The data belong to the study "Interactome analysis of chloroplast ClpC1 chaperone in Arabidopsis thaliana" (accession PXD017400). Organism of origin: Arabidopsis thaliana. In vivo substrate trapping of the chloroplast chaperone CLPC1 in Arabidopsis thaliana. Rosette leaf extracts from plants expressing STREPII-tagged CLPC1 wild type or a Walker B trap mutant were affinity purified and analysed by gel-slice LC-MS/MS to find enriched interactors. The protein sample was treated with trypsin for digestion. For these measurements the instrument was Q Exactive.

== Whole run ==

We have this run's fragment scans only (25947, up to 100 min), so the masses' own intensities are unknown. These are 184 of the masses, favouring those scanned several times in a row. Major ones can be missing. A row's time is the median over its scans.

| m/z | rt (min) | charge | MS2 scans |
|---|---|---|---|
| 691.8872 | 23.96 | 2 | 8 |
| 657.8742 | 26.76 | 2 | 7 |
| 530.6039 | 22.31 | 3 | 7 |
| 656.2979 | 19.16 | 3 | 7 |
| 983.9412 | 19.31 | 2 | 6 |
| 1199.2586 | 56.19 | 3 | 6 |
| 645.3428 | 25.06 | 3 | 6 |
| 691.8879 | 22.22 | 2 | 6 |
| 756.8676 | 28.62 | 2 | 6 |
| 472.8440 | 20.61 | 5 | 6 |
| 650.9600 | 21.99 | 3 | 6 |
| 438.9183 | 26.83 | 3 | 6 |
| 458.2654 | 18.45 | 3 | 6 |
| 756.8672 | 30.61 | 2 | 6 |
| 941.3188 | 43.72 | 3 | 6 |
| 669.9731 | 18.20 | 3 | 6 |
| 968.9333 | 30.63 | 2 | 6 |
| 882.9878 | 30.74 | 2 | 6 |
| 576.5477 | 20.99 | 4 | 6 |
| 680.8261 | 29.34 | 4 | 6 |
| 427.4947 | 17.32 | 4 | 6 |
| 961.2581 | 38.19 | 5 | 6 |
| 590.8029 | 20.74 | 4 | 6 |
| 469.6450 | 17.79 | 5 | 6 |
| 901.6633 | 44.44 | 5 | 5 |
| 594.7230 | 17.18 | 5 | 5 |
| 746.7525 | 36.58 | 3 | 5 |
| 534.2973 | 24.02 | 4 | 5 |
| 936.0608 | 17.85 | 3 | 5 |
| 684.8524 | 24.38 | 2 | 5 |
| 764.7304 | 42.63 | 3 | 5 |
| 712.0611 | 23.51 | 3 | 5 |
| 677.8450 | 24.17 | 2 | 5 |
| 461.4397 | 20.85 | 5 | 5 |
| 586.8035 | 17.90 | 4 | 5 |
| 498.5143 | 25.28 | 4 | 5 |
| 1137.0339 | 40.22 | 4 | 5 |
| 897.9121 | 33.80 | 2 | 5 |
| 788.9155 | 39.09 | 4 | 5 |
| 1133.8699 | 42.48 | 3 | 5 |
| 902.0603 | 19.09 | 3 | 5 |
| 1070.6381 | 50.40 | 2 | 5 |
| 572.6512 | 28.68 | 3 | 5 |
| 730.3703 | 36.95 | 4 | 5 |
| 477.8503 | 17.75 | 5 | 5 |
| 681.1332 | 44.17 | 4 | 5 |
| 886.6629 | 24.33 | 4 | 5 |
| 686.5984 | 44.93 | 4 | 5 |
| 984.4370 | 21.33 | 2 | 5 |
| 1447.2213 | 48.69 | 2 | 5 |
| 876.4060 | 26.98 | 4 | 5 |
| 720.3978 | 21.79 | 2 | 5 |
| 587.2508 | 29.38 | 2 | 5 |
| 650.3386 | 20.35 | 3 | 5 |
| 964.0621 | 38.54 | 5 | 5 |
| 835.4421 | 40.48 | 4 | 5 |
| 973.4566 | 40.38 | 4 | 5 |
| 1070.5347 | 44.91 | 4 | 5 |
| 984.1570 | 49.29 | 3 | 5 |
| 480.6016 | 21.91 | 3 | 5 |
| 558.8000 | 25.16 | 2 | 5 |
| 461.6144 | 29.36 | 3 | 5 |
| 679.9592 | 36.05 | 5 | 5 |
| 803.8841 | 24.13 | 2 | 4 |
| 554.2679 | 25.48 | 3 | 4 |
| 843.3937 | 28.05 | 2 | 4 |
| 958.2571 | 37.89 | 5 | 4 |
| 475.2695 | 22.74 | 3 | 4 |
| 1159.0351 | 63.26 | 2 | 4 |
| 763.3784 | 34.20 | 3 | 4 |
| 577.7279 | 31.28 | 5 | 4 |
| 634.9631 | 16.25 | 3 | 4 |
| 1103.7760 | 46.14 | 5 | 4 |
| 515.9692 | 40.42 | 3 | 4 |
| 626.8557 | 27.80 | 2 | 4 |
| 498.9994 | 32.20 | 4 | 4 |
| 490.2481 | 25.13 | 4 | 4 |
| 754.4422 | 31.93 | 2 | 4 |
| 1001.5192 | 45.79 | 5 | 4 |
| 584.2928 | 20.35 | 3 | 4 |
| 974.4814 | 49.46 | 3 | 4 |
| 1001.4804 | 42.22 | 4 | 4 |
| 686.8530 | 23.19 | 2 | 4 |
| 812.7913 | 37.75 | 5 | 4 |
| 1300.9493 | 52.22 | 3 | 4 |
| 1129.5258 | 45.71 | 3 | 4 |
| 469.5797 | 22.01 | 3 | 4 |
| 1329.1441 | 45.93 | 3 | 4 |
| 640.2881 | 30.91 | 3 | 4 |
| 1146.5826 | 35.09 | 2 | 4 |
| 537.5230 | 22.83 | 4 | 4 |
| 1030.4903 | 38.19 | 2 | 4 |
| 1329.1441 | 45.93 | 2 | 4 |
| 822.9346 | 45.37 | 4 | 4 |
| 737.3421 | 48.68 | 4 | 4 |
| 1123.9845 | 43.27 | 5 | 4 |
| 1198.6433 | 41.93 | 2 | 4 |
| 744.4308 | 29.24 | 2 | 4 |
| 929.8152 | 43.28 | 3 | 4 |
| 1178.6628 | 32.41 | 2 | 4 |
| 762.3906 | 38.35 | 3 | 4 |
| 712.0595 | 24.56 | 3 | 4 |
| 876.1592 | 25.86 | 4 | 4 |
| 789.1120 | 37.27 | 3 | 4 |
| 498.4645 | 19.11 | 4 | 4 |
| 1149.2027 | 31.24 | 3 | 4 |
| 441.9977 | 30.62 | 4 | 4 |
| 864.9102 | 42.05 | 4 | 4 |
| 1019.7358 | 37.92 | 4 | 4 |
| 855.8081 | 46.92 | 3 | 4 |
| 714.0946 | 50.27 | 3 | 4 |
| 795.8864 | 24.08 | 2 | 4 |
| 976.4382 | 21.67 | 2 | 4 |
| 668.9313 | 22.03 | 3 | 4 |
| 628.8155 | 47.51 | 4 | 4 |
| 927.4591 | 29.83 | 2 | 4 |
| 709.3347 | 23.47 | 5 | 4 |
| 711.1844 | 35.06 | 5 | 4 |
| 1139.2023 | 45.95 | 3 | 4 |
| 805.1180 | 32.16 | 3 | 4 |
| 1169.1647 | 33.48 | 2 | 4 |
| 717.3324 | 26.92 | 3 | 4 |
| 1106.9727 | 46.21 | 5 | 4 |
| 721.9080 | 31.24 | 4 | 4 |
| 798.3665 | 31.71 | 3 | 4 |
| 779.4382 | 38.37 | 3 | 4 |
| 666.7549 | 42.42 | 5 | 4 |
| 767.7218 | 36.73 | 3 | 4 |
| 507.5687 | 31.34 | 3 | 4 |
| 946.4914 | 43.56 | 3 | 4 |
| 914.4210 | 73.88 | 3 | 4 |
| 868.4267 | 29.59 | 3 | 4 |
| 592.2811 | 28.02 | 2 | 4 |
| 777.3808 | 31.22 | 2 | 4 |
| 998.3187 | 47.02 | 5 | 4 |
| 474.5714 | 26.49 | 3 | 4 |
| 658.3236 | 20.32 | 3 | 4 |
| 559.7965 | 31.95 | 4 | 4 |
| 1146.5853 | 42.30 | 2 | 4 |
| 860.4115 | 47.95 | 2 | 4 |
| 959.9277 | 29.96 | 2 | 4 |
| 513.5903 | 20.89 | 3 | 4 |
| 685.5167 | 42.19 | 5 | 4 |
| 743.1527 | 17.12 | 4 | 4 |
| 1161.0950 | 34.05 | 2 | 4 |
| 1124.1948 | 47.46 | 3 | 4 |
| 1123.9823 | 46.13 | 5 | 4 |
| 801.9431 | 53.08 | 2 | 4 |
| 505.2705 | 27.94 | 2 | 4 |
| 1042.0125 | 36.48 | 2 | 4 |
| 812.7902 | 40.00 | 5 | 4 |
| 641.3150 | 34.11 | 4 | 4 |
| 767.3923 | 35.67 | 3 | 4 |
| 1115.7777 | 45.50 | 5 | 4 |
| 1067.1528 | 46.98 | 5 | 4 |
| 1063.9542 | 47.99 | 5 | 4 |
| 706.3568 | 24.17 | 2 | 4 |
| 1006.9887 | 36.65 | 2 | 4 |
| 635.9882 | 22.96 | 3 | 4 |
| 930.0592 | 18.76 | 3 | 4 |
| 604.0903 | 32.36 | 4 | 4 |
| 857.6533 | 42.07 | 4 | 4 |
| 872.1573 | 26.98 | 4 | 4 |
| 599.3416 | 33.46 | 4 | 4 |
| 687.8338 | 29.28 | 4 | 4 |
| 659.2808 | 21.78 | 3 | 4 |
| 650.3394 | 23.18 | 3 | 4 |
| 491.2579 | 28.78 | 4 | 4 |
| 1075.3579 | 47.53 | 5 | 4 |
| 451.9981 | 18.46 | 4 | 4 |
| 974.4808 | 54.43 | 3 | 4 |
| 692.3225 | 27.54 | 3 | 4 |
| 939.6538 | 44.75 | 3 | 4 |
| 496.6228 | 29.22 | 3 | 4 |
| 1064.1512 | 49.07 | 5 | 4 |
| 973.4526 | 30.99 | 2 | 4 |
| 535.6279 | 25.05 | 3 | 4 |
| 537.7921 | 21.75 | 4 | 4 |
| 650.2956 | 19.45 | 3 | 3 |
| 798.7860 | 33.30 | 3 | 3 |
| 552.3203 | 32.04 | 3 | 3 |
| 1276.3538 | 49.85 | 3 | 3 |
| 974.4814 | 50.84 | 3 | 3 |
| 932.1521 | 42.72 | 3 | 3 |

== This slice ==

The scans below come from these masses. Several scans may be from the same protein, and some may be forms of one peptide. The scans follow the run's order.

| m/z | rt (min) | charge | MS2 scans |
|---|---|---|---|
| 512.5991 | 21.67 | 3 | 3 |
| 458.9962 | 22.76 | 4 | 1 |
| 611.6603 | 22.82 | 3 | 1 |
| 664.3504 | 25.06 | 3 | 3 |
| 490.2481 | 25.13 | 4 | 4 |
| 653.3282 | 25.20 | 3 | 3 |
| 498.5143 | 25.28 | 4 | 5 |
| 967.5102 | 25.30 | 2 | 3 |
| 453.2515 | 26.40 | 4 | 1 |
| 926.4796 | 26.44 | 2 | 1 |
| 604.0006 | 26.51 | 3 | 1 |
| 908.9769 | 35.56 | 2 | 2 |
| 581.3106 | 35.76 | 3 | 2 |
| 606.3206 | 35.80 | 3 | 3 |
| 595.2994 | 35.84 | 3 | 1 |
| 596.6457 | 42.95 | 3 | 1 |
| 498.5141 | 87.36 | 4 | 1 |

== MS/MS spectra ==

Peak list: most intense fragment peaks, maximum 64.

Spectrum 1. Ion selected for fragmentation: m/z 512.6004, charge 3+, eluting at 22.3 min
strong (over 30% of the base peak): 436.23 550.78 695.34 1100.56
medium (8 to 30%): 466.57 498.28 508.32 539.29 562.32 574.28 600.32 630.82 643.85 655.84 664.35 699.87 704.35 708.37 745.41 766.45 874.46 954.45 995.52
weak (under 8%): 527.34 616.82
Peak identities: y6 at 745.41, y7 at 874.46, y9 at 1100.56, y9²⁺ at 550.78, y10²⁺ at 600.32, y11²⁺ at 664.35, y12²⁺ at 699.87, b4 at 436.23, b10²⁺ at 574.28, b11²⁺ at 630.82, b12²⁺ at 695.34, y11-NH3²⁺ at 655.84
Sequence: HAQVPEEARELEK
Match probability: 0.99
Source protein: Chaperone protein ClpC1, chloroplastic (CLPC1, Q9FI56)

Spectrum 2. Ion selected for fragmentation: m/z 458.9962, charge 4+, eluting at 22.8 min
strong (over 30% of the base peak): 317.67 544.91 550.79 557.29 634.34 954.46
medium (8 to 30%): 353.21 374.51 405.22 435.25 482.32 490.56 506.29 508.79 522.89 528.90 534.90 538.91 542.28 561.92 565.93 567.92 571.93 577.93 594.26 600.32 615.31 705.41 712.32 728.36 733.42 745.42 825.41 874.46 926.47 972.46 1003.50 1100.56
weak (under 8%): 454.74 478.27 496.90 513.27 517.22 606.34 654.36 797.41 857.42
Relative to scan 1, the neutral mass is about 297.18 Da heavier. Recurring here: that scan's y6, y7, y9, y9²⁺ and y10²⁺. Moved by the same mass: that scan's b4 to 733.42 (b6 here).
Peak identities: y6 at 745.42, y7 at 874.46, y8 at 1003.50, y9 at 1100.56, y9²⁺ at 550.79, y10²⁺ at 600.32, b3 at 435.25, b4 at 506.29, b5 at 634.34, b5²⁺ at 317.67, b6 at 733.42, a6 at 705.41, precursor-NH3⁴⁺ at 454.74
Sequence: (fo)-LRHAQVPEEARELEK
Match probability: 0.80
Close rivals: other, probability 0.20
Source protein: Chaperone protein ClpC1, chloroplastic (CLPC1, Q9FI56), if the peptide is right

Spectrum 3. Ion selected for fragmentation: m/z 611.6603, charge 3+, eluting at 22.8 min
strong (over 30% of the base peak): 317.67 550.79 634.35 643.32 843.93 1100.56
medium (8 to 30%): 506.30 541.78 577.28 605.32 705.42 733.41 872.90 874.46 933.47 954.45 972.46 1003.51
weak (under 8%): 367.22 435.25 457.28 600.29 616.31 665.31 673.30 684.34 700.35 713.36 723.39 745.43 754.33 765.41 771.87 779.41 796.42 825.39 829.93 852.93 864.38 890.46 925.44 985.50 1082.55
Compared with scan 1, this peptide measures about 297.18 Da heavier. Recurring here: that scan's y6, y7, y9 and y9²⁺. Moved by the same mass, divided by the ion's charge: scan 1's b4 to 733.41 (b6 here), b11²⁺ to 779.41 (b13²⁺ here), b12²⁺ to 843.93 (b14²⁺ here).
Peak identities: y6 at 745.43, y7 at 874.46, y8 at 1003.51, y9 at 1100.56, y9²⁺ at 550.79, b3 at 435.25, b5 at 634.35, b5²⁺ at 317.67, b6 at 733.41, b13²⁺ at 779.41, b14²⁺ at 843.93, y8-H2O at 985.50, y9-H2O at 1082.55, y9-H2O²⁺ at 541.78, a6 at 705.42
Sequence: (fo)-LRHAQVPEEARELEK
Match probability: 0.75
Close rivals: other, probability 0.25
Source protein: Chaperone protein ClpC1, chloroplastic (CLPC1, Q9FI56), if the peptide is right

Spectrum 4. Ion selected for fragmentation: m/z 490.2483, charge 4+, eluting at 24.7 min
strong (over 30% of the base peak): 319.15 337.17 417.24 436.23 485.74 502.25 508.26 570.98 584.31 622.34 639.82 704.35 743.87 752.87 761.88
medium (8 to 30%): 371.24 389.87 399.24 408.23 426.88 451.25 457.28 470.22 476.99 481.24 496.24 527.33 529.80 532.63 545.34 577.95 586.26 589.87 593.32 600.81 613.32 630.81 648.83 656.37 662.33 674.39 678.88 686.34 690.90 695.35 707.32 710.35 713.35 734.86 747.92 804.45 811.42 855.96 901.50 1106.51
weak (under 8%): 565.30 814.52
Compared with scan 1, the neutral mass is about 422.18 Da heavier. The peaks in common include that scan's b4 and b11²⁺. Shifted by that mass, divided by the ion's charge: scan 1's y9²⁺ to 761.88 (y12²⁺ here).
Peak identities: y3 at 417.24, y4 at 545.34, y6 at 811.42, y9²⁺ at 584.31, y9³⁺ at 389.87, y10²⁺ at 648.83, y11²⁺ at 713.35, y12²⁺ at 761.88, y12³⁺ at 508.26, b3 at 337.17, b4 at 436.23, b6 at 662.33, b11²⁺ at 630.81, b12²⁺ at 707.32, y3-H2O at 399.24, y4-H2O at 527.33, y10-H2O²⁺ at 639.82, y11-H2O²⁺ at 704.35, y12-H2O²⁺ at 752.87, b3-H2O at 319.15, precursor-H2O⁴⁺ at 485.74
Sequence: HAQVPEEARELEKELR and an aluminium ion in place of three protons (+23.958 Da), position not fixed by the fragments
Match probability: 0.90
Source protein: Chaperone protein ClpC1, chloroplastic (CLPC1, Q9FI56)

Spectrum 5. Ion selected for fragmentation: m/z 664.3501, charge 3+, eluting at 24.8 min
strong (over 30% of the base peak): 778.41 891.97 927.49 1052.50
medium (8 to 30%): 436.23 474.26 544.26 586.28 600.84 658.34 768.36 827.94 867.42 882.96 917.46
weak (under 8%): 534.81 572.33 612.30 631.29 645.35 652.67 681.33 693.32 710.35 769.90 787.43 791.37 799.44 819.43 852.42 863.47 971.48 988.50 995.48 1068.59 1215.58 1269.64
Peak identities: y3 at 474.26, y9²⁺ at 600.84, y12²⁺ at 778.41, y13²⁺ at 827.94, y14²⁺ at 891.97, y15²⁺ at 927.49, b4 at 436.23, b7 at 791.37, b14²⁺ at 852.42, y12-NH3²⁺ at 769.90, y13-NH3²⁺ at 819.43, y14-H2O²⁺ at 882.96, precursor-H2O³⁺ at 658.34
Sequence: HAQVPEEARELEKE(cam)LR
Match probability: 0.15
Close rivals: HAQVPEEARELEK(cam)ELR, probability 0.15; HAQVPEEARE(cam)LEKELR, probability 0.05; HAQVPEEARELE(cam)KELR, probability 0.05; other, probability 0.60
Same sequence; the site is what is uncertain.
Source protein: Chaperone protein ClpC1, chloroplastic (CLPC1, Q9FI56), if the peptide is right

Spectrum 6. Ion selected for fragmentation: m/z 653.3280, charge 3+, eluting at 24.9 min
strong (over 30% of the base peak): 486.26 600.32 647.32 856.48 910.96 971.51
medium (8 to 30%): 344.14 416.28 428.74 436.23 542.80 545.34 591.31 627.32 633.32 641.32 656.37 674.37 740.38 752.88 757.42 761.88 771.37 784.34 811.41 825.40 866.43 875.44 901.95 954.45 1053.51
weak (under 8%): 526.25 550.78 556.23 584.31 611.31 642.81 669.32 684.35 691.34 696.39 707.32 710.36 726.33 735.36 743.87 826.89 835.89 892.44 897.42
Same neutral mass as scan 4, at another charge and at about the same time. A modification may sit on another residue here, which would move the fragments between the two sites. The peaks in common include scan 4's b4, b12²⁺, y4, y9²⁺ and y12²⁺.
Peak identities: y4 at 545.34, y5 at 674.37, y9²⁺ at 584.31, y12²⁺ at 761.88, y13²⁺ at 811.41, y14²⁺ at 875.44, y15²⁺ at 910.96, b4 at 436.23, b12²⁺ at 707.32, b13²⁺ at 771.37, b14²⁺ at 835.89, b15²⁺ at 892.44, y5-H2O at 656.37, y12-H2O²⁺ at 752.88, y14-H2O²⁺ at 866.43, y15-H2O²⁺ at 901.95, b14-H2O²⁺ at 826.89, precursor-H2O³⁺ at 647.32
Sequence: HAQVPEEARELEKELR, carrying an aluminium ion in place of three protons (+23.958 Da) at an undetermined site
Match probability: 0.90
Source protein: Chaperone protein ClpC1, chloroplastic (CLPC1, Q9FI56)

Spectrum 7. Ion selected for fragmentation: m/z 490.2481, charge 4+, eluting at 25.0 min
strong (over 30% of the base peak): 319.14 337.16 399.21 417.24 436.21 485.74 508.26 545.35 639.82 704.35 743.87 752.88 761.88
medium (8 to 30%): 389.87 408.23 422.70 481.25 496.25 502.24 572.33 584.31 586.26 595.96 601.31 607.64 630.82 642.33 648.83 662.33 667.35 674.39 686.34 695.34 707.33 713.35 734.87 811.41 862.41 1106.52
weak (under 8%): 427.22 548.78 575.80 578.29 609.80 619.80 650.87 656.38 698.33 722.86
Same precursor as scan 4 and at about the same time. The peaks in common include that scan's y4, y6, y9²⁺, y9³⁺, y10²⁺, y11²⁺, y12²⁺ and y12³⁺.
Peak identities: y3 at 417.24, y4 at 545.35, y5 at 698.33, y6 at 811.41, y8²⁺ at 548.78, y9²⁺ at 584.31, y9³⁺ at 389.87, y10²⁺ at 648.83, y11²⁺ at 713.35, y12²⁺ at 761.88, y12³⁺ at 508.26, y15³⁺ at 607.64, b3 at 337.16, b6 at 662.33, b8 at 862.41, b11²⁺ at 630.82, b12²⁺ at 707.33, y9-NH3²⁺ at 575.80, y10-H2O²⁺ at 639.82, y11-H2O²⁺ at 704.35, y12-H2O²⁺ at 752.88, b8-H2O²⁺ at 422.70, precursor-H2O⁴⁺ at 485.74
Sequence: HAQVPEEARELEKELR + an aluminium ion in place of three protons (+23.958 Da) (site open)
Match probability: 0.90
Source protein: Chaperone protein ClpC1, chloroplastic (CLPC1, Q9FI56)

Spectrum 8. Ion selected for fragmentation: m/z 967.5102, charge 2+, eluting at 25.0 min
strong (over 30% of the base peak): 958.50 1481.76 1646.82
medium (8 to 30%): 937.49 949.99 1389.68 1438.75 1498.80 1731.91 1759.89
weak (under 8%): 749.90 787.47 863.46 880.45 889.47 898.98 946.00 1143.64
Compared with scan 6, this peptide measures about 23.96 Da lighter. Shifted by that mass, divided by the ion's charge: that scan's b15²⁺ to 880.45, y12²⁺ to 749.90, y14²⁺ to 863.46, y15²⁺ to 898.98.
Peak identities: y6 at 787.47, y9 at 1143.64, y12 at 1498.80, y12²⁺ at 749.90, y14²⁺ at 863.46, y15²⁺ at 898.98, b12 at 1389.68, b14 at 1646.82, b15 at 1759.89, b15²⁺ at 880.45, y12-NH3 at 1481.76, precursor-H2O²⁺ at 958.50
Sequence: HAQVPEEARELEKELR
Match probability: 0.99
Source protein: Chaperone protein ClpC1, chloroplastic (CLPC1, Q9FI56)

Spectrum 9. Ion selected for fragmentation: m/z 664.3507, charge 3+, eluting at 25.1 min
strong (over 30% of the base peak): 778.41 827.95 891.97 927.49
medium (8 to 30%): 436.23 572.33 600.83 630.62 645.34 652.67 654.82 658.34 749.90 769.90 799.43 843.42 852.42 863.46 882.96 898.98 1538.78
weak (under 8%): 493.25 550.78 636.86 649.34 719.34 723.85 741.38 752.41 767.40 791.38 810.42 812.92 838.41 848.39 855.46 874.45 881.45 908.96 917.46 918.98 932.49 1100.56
Relative to scan 8, the neutral mass is about 57.02 Da heavier. Moved by the same mass, divided by the ion's charge: that scan's b15²⁺ to 908.96, y12²⁺ to 778.41, y14²⁺ to 891.97, y15²⁺ to 927.49.
Peak identities: y9²⁺ at 572.33, y10²⁺ at 636.86, y12²⁺ at 778.41, y13²⁺ at 827.95, y14²⁺ at 891.97, y15²⁺ at 927.49, b4 at 436.23, b6 at 719.34, b7 at 848.39, b12²⁺ at 723.85, b14²⁺ at 852.42, b15²⁺ at 908.96, y12-NH3 at 1538.78, y12-NH3²⁺ at 769.90, y14-H2O²⁺ at 882.96, y15-NH3²⁺ at 918.98, b14-H2O²⁺ at 843.42, precursor-H2O³⁺ at 658.34
Sequence: HAQVPE(cam)EARELEKELR
Match probability: 0.70
Close rivals: other, probability 0.30
Source protein: Chaperone protein ClpC1, chloroplastic (CLPC1, Q9FI56), if the peptide is right

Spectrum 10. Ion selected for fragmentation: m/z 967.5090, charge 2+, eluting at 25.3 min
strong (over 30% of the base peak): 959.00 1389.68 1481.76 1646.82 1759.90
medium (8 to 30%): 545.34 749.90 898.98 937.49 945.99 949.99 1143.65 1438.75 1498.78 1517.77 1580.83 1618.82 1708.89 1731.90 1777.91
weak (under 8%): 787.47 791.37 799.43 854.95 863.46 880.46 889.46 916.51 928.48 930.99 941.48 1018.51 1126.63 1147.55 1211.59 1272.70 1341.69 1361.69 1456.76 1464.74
The same precursor as scan 8 and at about the same time. Shared peaks include that scan's b15, b15²⁺, y6, y9, y12, y12²⁺, y14²⁺ and y15²⁺.
Peak identities: y4 at 545.34, y6 at 787.47, y7 at 916.51, y9 at 1143.65, y10 at 1272.70, y12 at 1498.78, y12²⁺ at 749.90, y13²⁺ at 799.43, y14²⁺ at 863.46, y15²⁺ at 898.98, b7 at 791.37, b9 at 1018.51, b10 at 1147.55, b12 at 1389.68, b13 at 1517.77, b14 at 1646.82, b15 at 1759.90, b15²⁺ at 880.46, y9-NH3 at 1126.63, y12-NH3 at 1481.76, y13-NH3 at 1580.83, y14-NH3 at 1708.89, y14-NH3²⁺ at 854.95, a12 at 1361.69, a14 at 1618.82, a15 at 1731.90, precursor-NH3²⁺ at 959.00
Sequence: HAQVPEEARELEKELR
Match probability: 0.99
Source protein: Chaperone protein ClpC1, chloroplastic (CLPC1, Q9FI56)

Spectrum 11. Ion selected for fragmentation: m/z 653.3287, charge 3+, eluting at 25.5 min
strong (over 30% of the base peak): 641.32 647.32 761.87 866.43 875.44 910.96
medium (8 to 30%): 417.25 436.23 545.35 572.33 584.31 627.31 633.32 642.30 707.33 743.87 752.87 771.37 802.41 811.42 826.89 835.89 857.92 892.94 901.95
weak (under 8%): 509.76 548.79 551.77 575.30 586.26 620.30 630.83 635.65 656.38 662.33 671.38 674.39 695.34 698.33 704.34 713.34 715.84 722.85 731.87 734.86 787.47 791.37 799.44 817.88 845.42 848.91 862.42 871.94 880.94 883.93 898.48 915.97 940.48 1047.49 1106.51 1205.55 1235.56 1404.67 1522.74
The same neutral mass and time as scan 7, whose y3, y4, y5, y6, y8²⁺, y9²⁺, y11²⁺ and y12²⁺ recur. So it is probably the same peptide, although on its own this scan gives no match.
Peak identities: none
Sequence: unassigned

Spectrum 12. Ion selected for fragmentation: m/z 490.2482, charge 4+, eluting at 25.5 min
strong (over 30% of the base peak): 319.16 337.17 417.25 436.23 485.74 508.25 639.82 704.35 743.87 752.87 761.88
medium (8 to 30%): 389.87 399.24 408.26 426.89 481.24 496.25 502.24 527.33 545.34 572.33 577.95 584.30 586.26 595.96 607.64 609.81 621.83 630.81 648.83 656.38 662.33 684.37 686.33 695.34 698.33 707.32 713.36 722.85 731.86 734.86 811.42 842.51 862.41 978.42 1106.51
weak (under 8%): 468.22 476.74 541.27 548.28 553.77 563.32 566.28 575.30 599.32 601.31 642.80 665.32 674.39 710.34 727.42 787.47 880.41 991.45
Same precursor as scan 4. A modification may sit on another residue here, which would move the fragments between the two sites. The peaks in common include that scan's y3, y4, y9²⁺, y9³⁺, y10²⁺, y11²⁺, y12²⁺ and y12³⁺.
Peak identities: y3 at 417.25, y4 at 545.34, y5 at 674.39, y6 at 787.47, y9²⁺ at 584.30, y9³⁺ at 389.87, y10²⁺ at 648.83, y11²⁺ at 713.36, y12²⁺ at 761.88, y12³⁺ at 508.25, y13²⁺ at 811.42, y13³⁺ at 541.27, y15³⁺ at 607.64, b3 at 337.17, b4 at 436.23, b6 at 662.33, b8 at 862.41, b10²⁺ at 586.26, b11²⁺ at 642.80, b12²⁺ at 707.32, y3-H2O at 399.24, y4-H2O at 527.33, y5-H2O at 656.38, y9-H2O²⁺ at 575.30, y10-H2O²⁺ at 639.82, y11-H2O²⁺ at 704.35, y12-H2O²⁺ at 752.87, b3-H2O at 319.16, b12-H2O²⁺ at 698.33, precursor-H2O⁴⁺ at 485.74
Sequence: HAQVPEEARELEKELR + an aluminium ion in place of three protons (+23.958 Da) (site open)
Match probability: 0.90
Source protein: Chaperone protein ClpC1, chloroplastic (CLPC1, Q9FI56)

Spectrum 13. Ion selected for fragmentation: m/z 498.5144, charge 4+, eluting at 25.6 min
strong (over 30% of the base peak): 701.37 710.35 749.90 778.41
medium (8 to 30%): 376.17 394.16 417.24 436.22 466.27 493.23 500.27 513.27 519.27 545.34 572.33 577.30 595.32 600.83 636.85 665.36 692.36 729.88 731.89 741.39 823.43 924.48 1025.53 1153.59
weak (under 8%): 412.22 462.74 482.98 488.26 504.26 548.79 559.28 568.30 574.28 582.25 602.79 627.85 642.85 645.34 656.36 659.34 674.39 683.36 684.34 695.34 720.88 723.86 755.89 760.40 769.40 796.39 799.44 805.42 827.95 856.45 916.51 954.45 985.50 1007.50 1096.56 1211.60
Peak identities: y3 at 417.24, y4 at 545.34, y5 at 674.39, y7 at 916.51, y9²⁺ at 572.33, y10²⁺ at 636.85, y11²⁺ at 701.37, y12²⁺ at 749.90, y12³⁺ at 500.27, y13²⁺ at 799.44, b10²⁺ at 602.79, b11²⁺ at 659.34, b12²⁺ at 723.86, y10-H2O²⁺ at 627.85, y11-H2O²⁺ at 692.36, y12-NH3²⁺ at 741.39, b3-H2O at 376.17
Sequence: H(cam)AQVPEEARELEKELR
Match probability: 0.30
Close rivals: (cam)-HAQVPEEARELEKELR, probability 0.25; HAQVPE(cam)EARELEKELR, probability 0.10; other, probability 0.35
Same sequence; the site is what is uncertain.
Source protein: Chaperone protein ClpC1, chloroplastic (CLPC1, Q9FI56), if the peptide is right

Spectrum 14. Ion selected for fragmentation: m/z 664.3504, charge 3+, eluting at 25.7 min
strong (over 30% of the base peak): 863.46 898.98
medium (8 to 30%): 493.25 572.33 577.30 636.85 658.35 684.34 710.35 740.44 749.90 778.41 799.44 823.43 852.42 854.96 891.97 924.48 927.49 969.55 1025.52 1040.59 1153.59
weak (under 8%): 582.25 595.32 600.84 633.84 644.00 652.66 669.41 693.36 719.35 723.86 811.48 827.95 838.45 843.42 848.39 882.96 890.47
Compared with scan 8, this peptide measures about 57.02 Da heavier. The peaks in common include scan 8's y12²⁺, y14²⁺ and y15²⁺.
Peak identities: y9²⁺ at 572.33, y10²⁺ at 636.85, y12²⁺ at 749.90, y13²⁺ at 799.44, y14²⁺ at 863.46, y15²⁺ at 898.98, b4 at 493.25, b6 at 719.35, b7 at 848.39, b12²⁺ at 723.86, b14²⁺ at 852.42, y14-NH3²⁺ at 854.96, y15-NH3²⁺ at 890.47, b14-H2O²⁺ at 843.42, precursor-H2O³⁺ at 658.35
Sequence: H(cam)AQVPEEARELEKELR
Match probability: 0.50
Close rivals: (cam)-HAQVPEEARELEKELR, probability 0.20; other, probability 0.30
Same sequence; the site is what is uncertain.
Source protein: Chaperone protein ClpC1, chloroplastic (CLPC1, Q9FI56), if the peptide is right

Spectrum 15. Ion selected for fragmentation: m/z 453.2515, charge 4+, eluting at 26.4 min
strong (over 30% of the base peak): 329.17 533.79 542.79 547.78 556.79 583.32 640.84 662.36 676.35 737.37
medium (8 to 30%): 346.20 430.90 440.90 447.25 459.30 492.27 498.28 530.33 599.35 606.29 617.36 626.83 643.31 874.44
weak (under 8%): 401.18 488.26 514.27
Peak identities: y3 at 346.20, y4 at 459.30, y5 at 530.33, y6 at 617.36, b3 at 401.18, b4 at 514.27, b5 at 643.31, b8²⁺ at 492.27, b9²⁺ at 547.78, b11²⁺ at 640.84, b12²⁺ at 676.35, y6-H2O at 599.35
Sequence: DREIELRAE(-h2o)VSAIQAK
Match probability: 0.80
Close rivals: DREIELRAEVS(-h2o)AIQAK, probability 0.05; other, probability 0.15
Same sequence; the site is what is uncertain.
Source protein: Chaperone protein ClpC1, chloroplastic (CLPC1, Q9FI56)

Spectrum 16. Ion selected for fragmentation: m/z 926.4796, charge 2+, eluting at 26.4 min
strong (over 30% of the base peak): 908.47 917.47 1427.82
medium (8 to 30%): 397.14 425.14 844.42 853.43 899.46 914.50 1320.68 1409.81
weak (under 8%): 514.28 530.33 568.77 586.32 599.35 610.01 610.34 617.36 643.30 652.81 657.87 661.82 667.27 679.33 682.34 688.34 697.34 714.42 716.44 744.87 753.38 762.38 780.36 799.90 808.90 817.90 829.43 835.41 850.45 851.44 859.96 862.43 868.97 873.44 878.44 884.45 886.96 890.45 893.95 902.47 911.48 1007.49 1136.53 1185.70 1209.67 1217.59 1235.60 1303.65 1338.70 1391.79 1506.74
Peak identities: y5 at 530.33, y6 at 617.36, y7 at 716.44, y11 at 1185.70, y12²⁺ at 657.87, y13 at 1427.82, y13²⁺ at 714.42, b3 at 425.14, b5 at 667.27, b6 at 780.36, b8 at 1007.49, b9 at 1136.53, b9²⁺ at 568.77, b10 at 1235.60, b11²⁺ at 661.82, b12²⁺ at 697.34, b13 at 1506.74, b14²⁺ at 817.90, b15²⁺ at 853.43, y6-H2O at 599.35, y13-H2O at 1409.81, b10-H2O at 1217.59, b11-H2O²⁺ at 652.81, b12-H2O²⁺ at 688.34, b13-H2O²⁺ at 744.87, b14-H2O²⁺ at 808.90, b15-H2O²⁺ at 844.42, a3 at 397.14, precursor-H2O²⁺ at 917.47
Sequence: DREIELRAEVSAIQAK plus an aluminium ion in place of three protons (+23.958 Da), site not determined
Match probability: 0.90
Source protein: Chaperone protein ClpC1, chloroplastic (CLPC1, Q9FI56)

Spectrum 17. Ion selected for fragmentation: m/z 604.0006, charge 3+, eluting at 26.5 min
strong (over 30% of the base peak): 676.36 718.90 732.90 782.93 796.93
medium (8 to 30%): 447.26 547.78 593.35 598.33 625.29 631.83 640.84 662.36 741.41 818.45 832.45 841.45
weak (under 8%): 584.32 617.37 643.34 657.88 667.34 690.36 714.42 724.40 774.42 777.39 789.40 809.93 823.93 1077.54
Relative to scan 16, this peptide measures about 41.96 Da lighter. Recurring here: scan 16's y6, y12²⁺ and y13²⁺. Moved by the same mass, divided by the ion's charge: that scan's b5 to 625.29, b9²⁺ to 547.78, b11²⁺ to 640.84, b12²⁺ to 676.36, b14²⁺ to 796.93.
Peak identities: y6 at 617.37, y11²⁺ at 593.35, y12²⁺ at 657.88, y13²⁺ at 714.42, b5 at 625.29, b9²⁺ at 547.78, b11²⁺ at 640.84, b12²⁺ at 676.36, b13²⁺ at 732.90, b14²⁺ at 796.93, b15²⁺ at 832.45, b9-NH3 at 1077.54, b11-H2O²⁺ at 631.83, b15-NH3²⁺ at 823.93, precursor-NH3³⁺ at 598.33
Sequence: D(-h2o)REIELRAEVSAIQAK
Match probability: 0.55
Close rivals: DRE(-h2o)IELRAEVSAIQAK, probability 0.30; other, probability 0.15
Same sequence; the site is what is uncertain.
Source protein: Chaperone protein ClpC1, chloroplastic (CLPC1, Q9FI56)

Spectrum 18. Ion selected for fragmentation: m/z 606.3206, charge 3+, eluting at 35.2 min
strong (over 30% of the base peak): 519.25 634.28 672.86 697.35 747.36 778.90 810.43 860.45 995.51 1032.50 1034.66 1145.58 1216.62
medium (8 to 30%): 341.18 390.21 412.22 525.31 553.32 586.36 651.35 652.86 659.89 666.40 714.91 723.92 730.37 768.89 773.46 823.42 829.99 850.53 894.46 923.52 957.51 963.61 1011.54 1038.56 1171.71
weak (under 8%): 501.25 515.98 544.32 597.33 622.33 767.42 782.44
Peak identities: y4 at 390.21, y5 at 519.25, y6 at 634.28, y7 at 747.36, y8 at 860.45, y9 at 1032.50, y10 at 1145.58, y11 at 1216.62, y12²⁺ at 672.86, y13²⁺ at 730.37, y14²⁺ at 778.90, b8 at 957.51, y5-H2O at 501.25, internal PDK at 341.18, internal PDKA at 412.22, internal PDKAI at 525.31, internal PDKAID(cam) at 697.35
Sequence: FLPDKAID(cam)LIDEAGSR
Match probability: 0.90
Source protein: Chaperone protein ClpC1, chloroplastic (CLPC1, Q9FI56) (or a close relative)

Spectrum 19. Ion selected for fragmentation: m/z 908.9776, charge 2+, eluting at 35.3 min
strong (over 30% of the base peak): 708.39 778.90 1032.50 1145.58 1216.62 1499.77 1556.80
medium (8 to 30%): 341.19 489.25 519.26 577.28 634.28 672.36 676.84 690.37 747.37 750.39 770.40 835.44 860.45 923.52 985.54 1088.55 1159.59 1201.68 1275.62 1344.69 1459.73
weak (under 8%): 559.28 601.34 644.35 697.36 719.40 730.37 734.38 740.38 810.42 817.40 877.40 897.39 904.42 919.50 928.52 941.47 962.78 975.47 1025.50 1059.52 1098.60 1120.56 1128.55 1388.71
Same neutral mass as scan 18, in a different charge state and at about the same time. Shared peaks include scan 18's y6, y7, y8, y9, y10, y11, y13²⁺ and y14²⁺.
Peak identities: y5 at 519.26, y6 at 634.28, y7 at 747.37, y8 at 860.45, y9 at 1032.50, y10 at 1145.58, y11 at 1216.62, y13 at 1459.73, y13²⁺ at 730.37, y14 at 1556.80, y14²⁺ at 778.90, y15²⁺ at 835.44, b5 at 601.34, b6 at 672.36, y10-NH3 at 1128.55, y14-NH3²⁺ at 770.40, internal PDKAID(cam) at 697.36
Sequence: FLPDKAID(cam)LIDEAGSR
Match probability: 0.75
Close rivals: other, probability 0.25
Source protein: Chaperone protein ClpC1, chloroplastic (CLPC1, Q9FI56) (or a close relative), if the peptide is right

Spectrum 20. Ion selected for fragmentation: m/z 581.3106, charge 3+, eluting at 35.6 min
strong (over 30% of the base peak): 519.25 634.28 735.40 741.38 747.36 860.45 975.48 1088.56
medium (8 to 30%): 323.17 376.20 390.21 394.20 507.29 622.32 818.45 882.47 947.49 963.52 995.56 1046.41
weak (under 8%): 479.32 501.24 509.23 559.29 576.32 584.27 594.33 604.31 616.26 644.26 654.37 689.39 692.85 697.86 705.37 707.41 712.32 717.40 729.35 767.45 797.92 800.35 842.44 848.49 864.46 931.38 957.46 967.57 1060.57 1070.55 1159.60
Against scan 18, the neutral mass is about 75.03 Da lighter. The peaks in common include scan 18's y4, y5, y6, y7 and y8. Moved by the same mass, divided by the ion's charge: that scan's b8 to 882.47, y13²⁺ to 692.85, y14²⁺ to 741.38.
Peak identities: y4 at 390.21, y5 at 519.25, y6 at 634.28, y7 at 747.36, y8 at 860.45, y9 at 975.48, y10 at 1088.56, y11 at 1159.60, y13²⁺ at 692.85, y14²⁺ at 741.38, y15²⁺ at 797.92, b6 at 654.37, b7 at 767.45, b8 at 882.47, b9 at 995.56, y5-H2O at 501.24, y7-H2O at 729.35, y8-H2O at 842.44, y9-H2O at 957.46, y10-H2O at 1070.55, b8-H2O at 864.46, a9 at 967.57, internal PD(-h2o)K at 323.17, internal PD(-h2o)KAI at 507.29, internal PD(-h2o)KAID at 622.32
Sequence: FLPD(-h2o)KAIDLIDEAGSR
Match probability: 0.90
Source protein: Chaperone protein ClpC1, chloroplastic (CLPC1, Q9FI56) (or a close relative)

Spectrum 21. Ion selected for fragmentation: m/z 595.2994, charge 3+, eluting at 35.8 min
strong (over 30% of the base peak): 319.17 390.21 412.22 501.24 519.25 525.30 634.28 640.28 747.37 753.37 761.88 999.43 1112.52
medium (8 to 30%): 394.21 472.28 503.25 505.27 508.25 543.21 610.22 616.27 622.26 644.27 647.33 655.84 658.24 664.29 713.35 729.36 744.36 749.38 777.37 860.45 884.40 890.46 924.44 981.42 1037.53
Compared with scan 18, the neutral mass is about 33.06 Da lighter. Recurring here: scan 18's y4, y5, y6, y7 and y8. Shifted by that mass: scan 18's b8 to 924.44, y9 to 999.43, y10 to 1112.52.
Peak identities: y3 at 319.17, y4 at 390.21, y5 at 519.25, y6 at 634.28, y7 at 747.37, y8 at 860.45, y9 at 999.43, y10 at 1112.52, b8 at 924.44, b9 at 1037.53, b14²⁺ at 761.88, y5-H2O at 501.24, y6-H2O at 616.27, y7-H2O at 729.36, y9-H2O at 981.42, y12-H2O²⁺ at 647.33, internal PDKA at 412.22, internal PDKAI at 525.30, internal PDKAID(al) at 664.29
Sequence: FLPDKAIDLIDEAGSR with an aluminium ion in place of three protons (+23.958 Da); the site is not settled
Match probability: 0.90
Source protein: Chaperone protein ClpC1, chloroplastic (CLPC1, Q9FI56) (or a close relative)

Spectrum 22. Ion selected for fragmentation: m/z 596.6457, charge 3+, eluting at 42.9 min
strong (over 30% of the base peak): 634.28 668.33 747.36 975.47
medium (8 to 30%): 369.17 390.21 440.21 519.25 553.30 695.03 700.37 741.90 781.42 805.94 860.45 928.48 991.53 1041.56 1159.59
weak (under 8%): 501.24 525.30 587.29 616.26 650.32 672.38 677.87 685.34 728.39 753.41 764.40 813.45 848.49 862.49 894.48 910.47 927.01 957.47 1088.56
Against scan 18, this peptide measures about 29.02 Da lighter. The peaks in common include that scan's y4, y5, y6, y7 and y8. Moved by the same mass: that scan's b8 to 928.48.
Peak identities: y4 at 390.21, y5 at 519.25, y6 at 634.28, y7 at 747.36, y8 at 860.45, y9 at 975.47, y10 at 1088.56, y11 at 1159.59, b4 at 501.24, b6 at 700.37, b7 at 813.45, b8 at 928.48, b9 at 1041.56, y6-H2O at 616.26, y9-H2O at 957.47, b8-H2O at 910.47, a6 at 672.38, internal PDKAI at 525.30
Sequence: (fo)-FLPDKAIDLIDEAGSR
Match probability: 0.60
Close rivals: FLPDK(fo)AIDLIDEAGSR, probability 0.30
Same sequence; the site is what is uncertain.
Source protein: Chaperone protein ClpC1, chloroplastic (CLPC1, Q9FI56) (or a close relative)

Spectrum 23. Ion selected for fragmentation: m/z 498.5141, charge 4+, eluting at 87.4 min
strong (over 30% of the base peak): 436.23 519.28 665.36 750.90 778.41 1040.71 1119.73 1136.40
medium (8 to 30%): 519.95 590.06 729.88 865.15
Peak identities: y10²⁺ at 665.36, y11²⁺ at 729.88, y12²⁺ at 778.41, y12³⁺ at 519.28, b4 at 436.23
Sequence: HAQVPEEARELEK(cam)ELR
Match probability: 0.15
Close rivals: HAQVPEE(cam)ARELEKELR, probability 0.05; HAQVPEEARELE(cam)KELR, probability 0.05; HAQVPEEARE(cam)LEKELR, probability 0.05; other, probability 0.70
Same sequence; the site is what is uncertain.
Source protein: Chaperone protein ClpC1, chloroplastic (CLPC1, Q9FI56), if the peptide is right

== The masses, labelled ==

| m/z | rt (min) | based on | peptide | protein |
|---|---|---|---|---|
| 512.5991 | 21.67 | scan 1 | HAQVPEEARELEK | CLPC1 |
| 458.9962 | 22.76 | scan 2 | (fo)-LRHAQVPEEARELEK (uncertain) | CLPC1, if the peptide is right |
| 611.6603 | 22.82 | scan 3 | (fo)-LRHAQVPEEARELEK (uncertain) | CLPC1, if the peptide is right |
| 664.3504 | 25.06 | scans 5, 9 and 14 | HAQVPE(cam)EARELEKELR (uncertain) | CLPC1, if the peptide is right |
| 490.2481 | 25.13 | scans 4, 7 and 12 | HAQVPEEARELEKELR with an aluminium ion in place of three protons (+23.958 Da); the site is not settled | CLPC1 |
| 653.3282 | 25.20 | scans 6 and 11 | HAQVPEEARELEKELR + an aluminium ion in place of three protons (+23.958 Da) (site open) | CLPC1 |
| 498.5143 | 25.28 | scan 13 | H(cam)AQVPEEARELEKELR (only a guess) | CLPC1, if the peptide is right |
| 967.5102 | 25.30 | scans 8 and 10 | HAQVPEEARELEKELR | CLPC1 |
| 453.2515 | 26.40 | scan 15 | DREIELRAE(-h2o)VSAIQAK (site uncertain) | CLPC1 |
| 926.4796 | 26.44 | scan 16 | DREIELRAEVSAIQAK and an aluminium ion in place of three protons (+23.958 Da), position not fixed by the fragments | CLPC1 |
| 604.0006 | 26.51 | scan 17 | D(-h2o)REIELRAEVSAIQAK (site uncertain) | CLPC1 |
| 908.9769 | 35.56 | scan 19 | FLPDKAID(cam)LIDEAGSR (uncertain) | CLPC1 (or a close relative), if the peptide is right |
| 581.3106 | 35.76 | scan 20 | FLPD(-h2o)KAIDLIDEAGSR | CLPC1 (or a close relative) |
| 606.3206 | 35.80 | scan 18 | FLPDKAID(cam)LIDEAGSR | CLPC1 (or a close relative) |
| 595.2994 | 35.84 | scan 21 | FLPDKAIDLIDEAGSR + an aluminium ion in place of three protons (+23.958 Da) (site open) | CLPC1 (or a close relative) |
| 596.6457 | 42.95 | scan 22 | (fo)-FLPDKAIDLIDEAGSR (site uncertain) | CLPC1 (or a close relative) |
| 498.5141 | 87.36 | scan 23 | HAQVPEEARELEK(cam)ELR (only a guess) | CLPC1, if the peptide is right |

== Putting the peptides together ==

- Scans 1, 4, 6, 7, 8, 10, 12, 15, 16, 17, 18, 20, 21 and 22: 4 peptides of Chaperone protein ClpC1, chloroplastic (CLPC1, Q9FI56). These scans cover residues 480-495, 500-515 and 538-553 of its 929 residues. 1 of the peptides could also come from a close relative. Scans 2, 3, 5, 9, 13, 14, 19 and 23 may belong here too.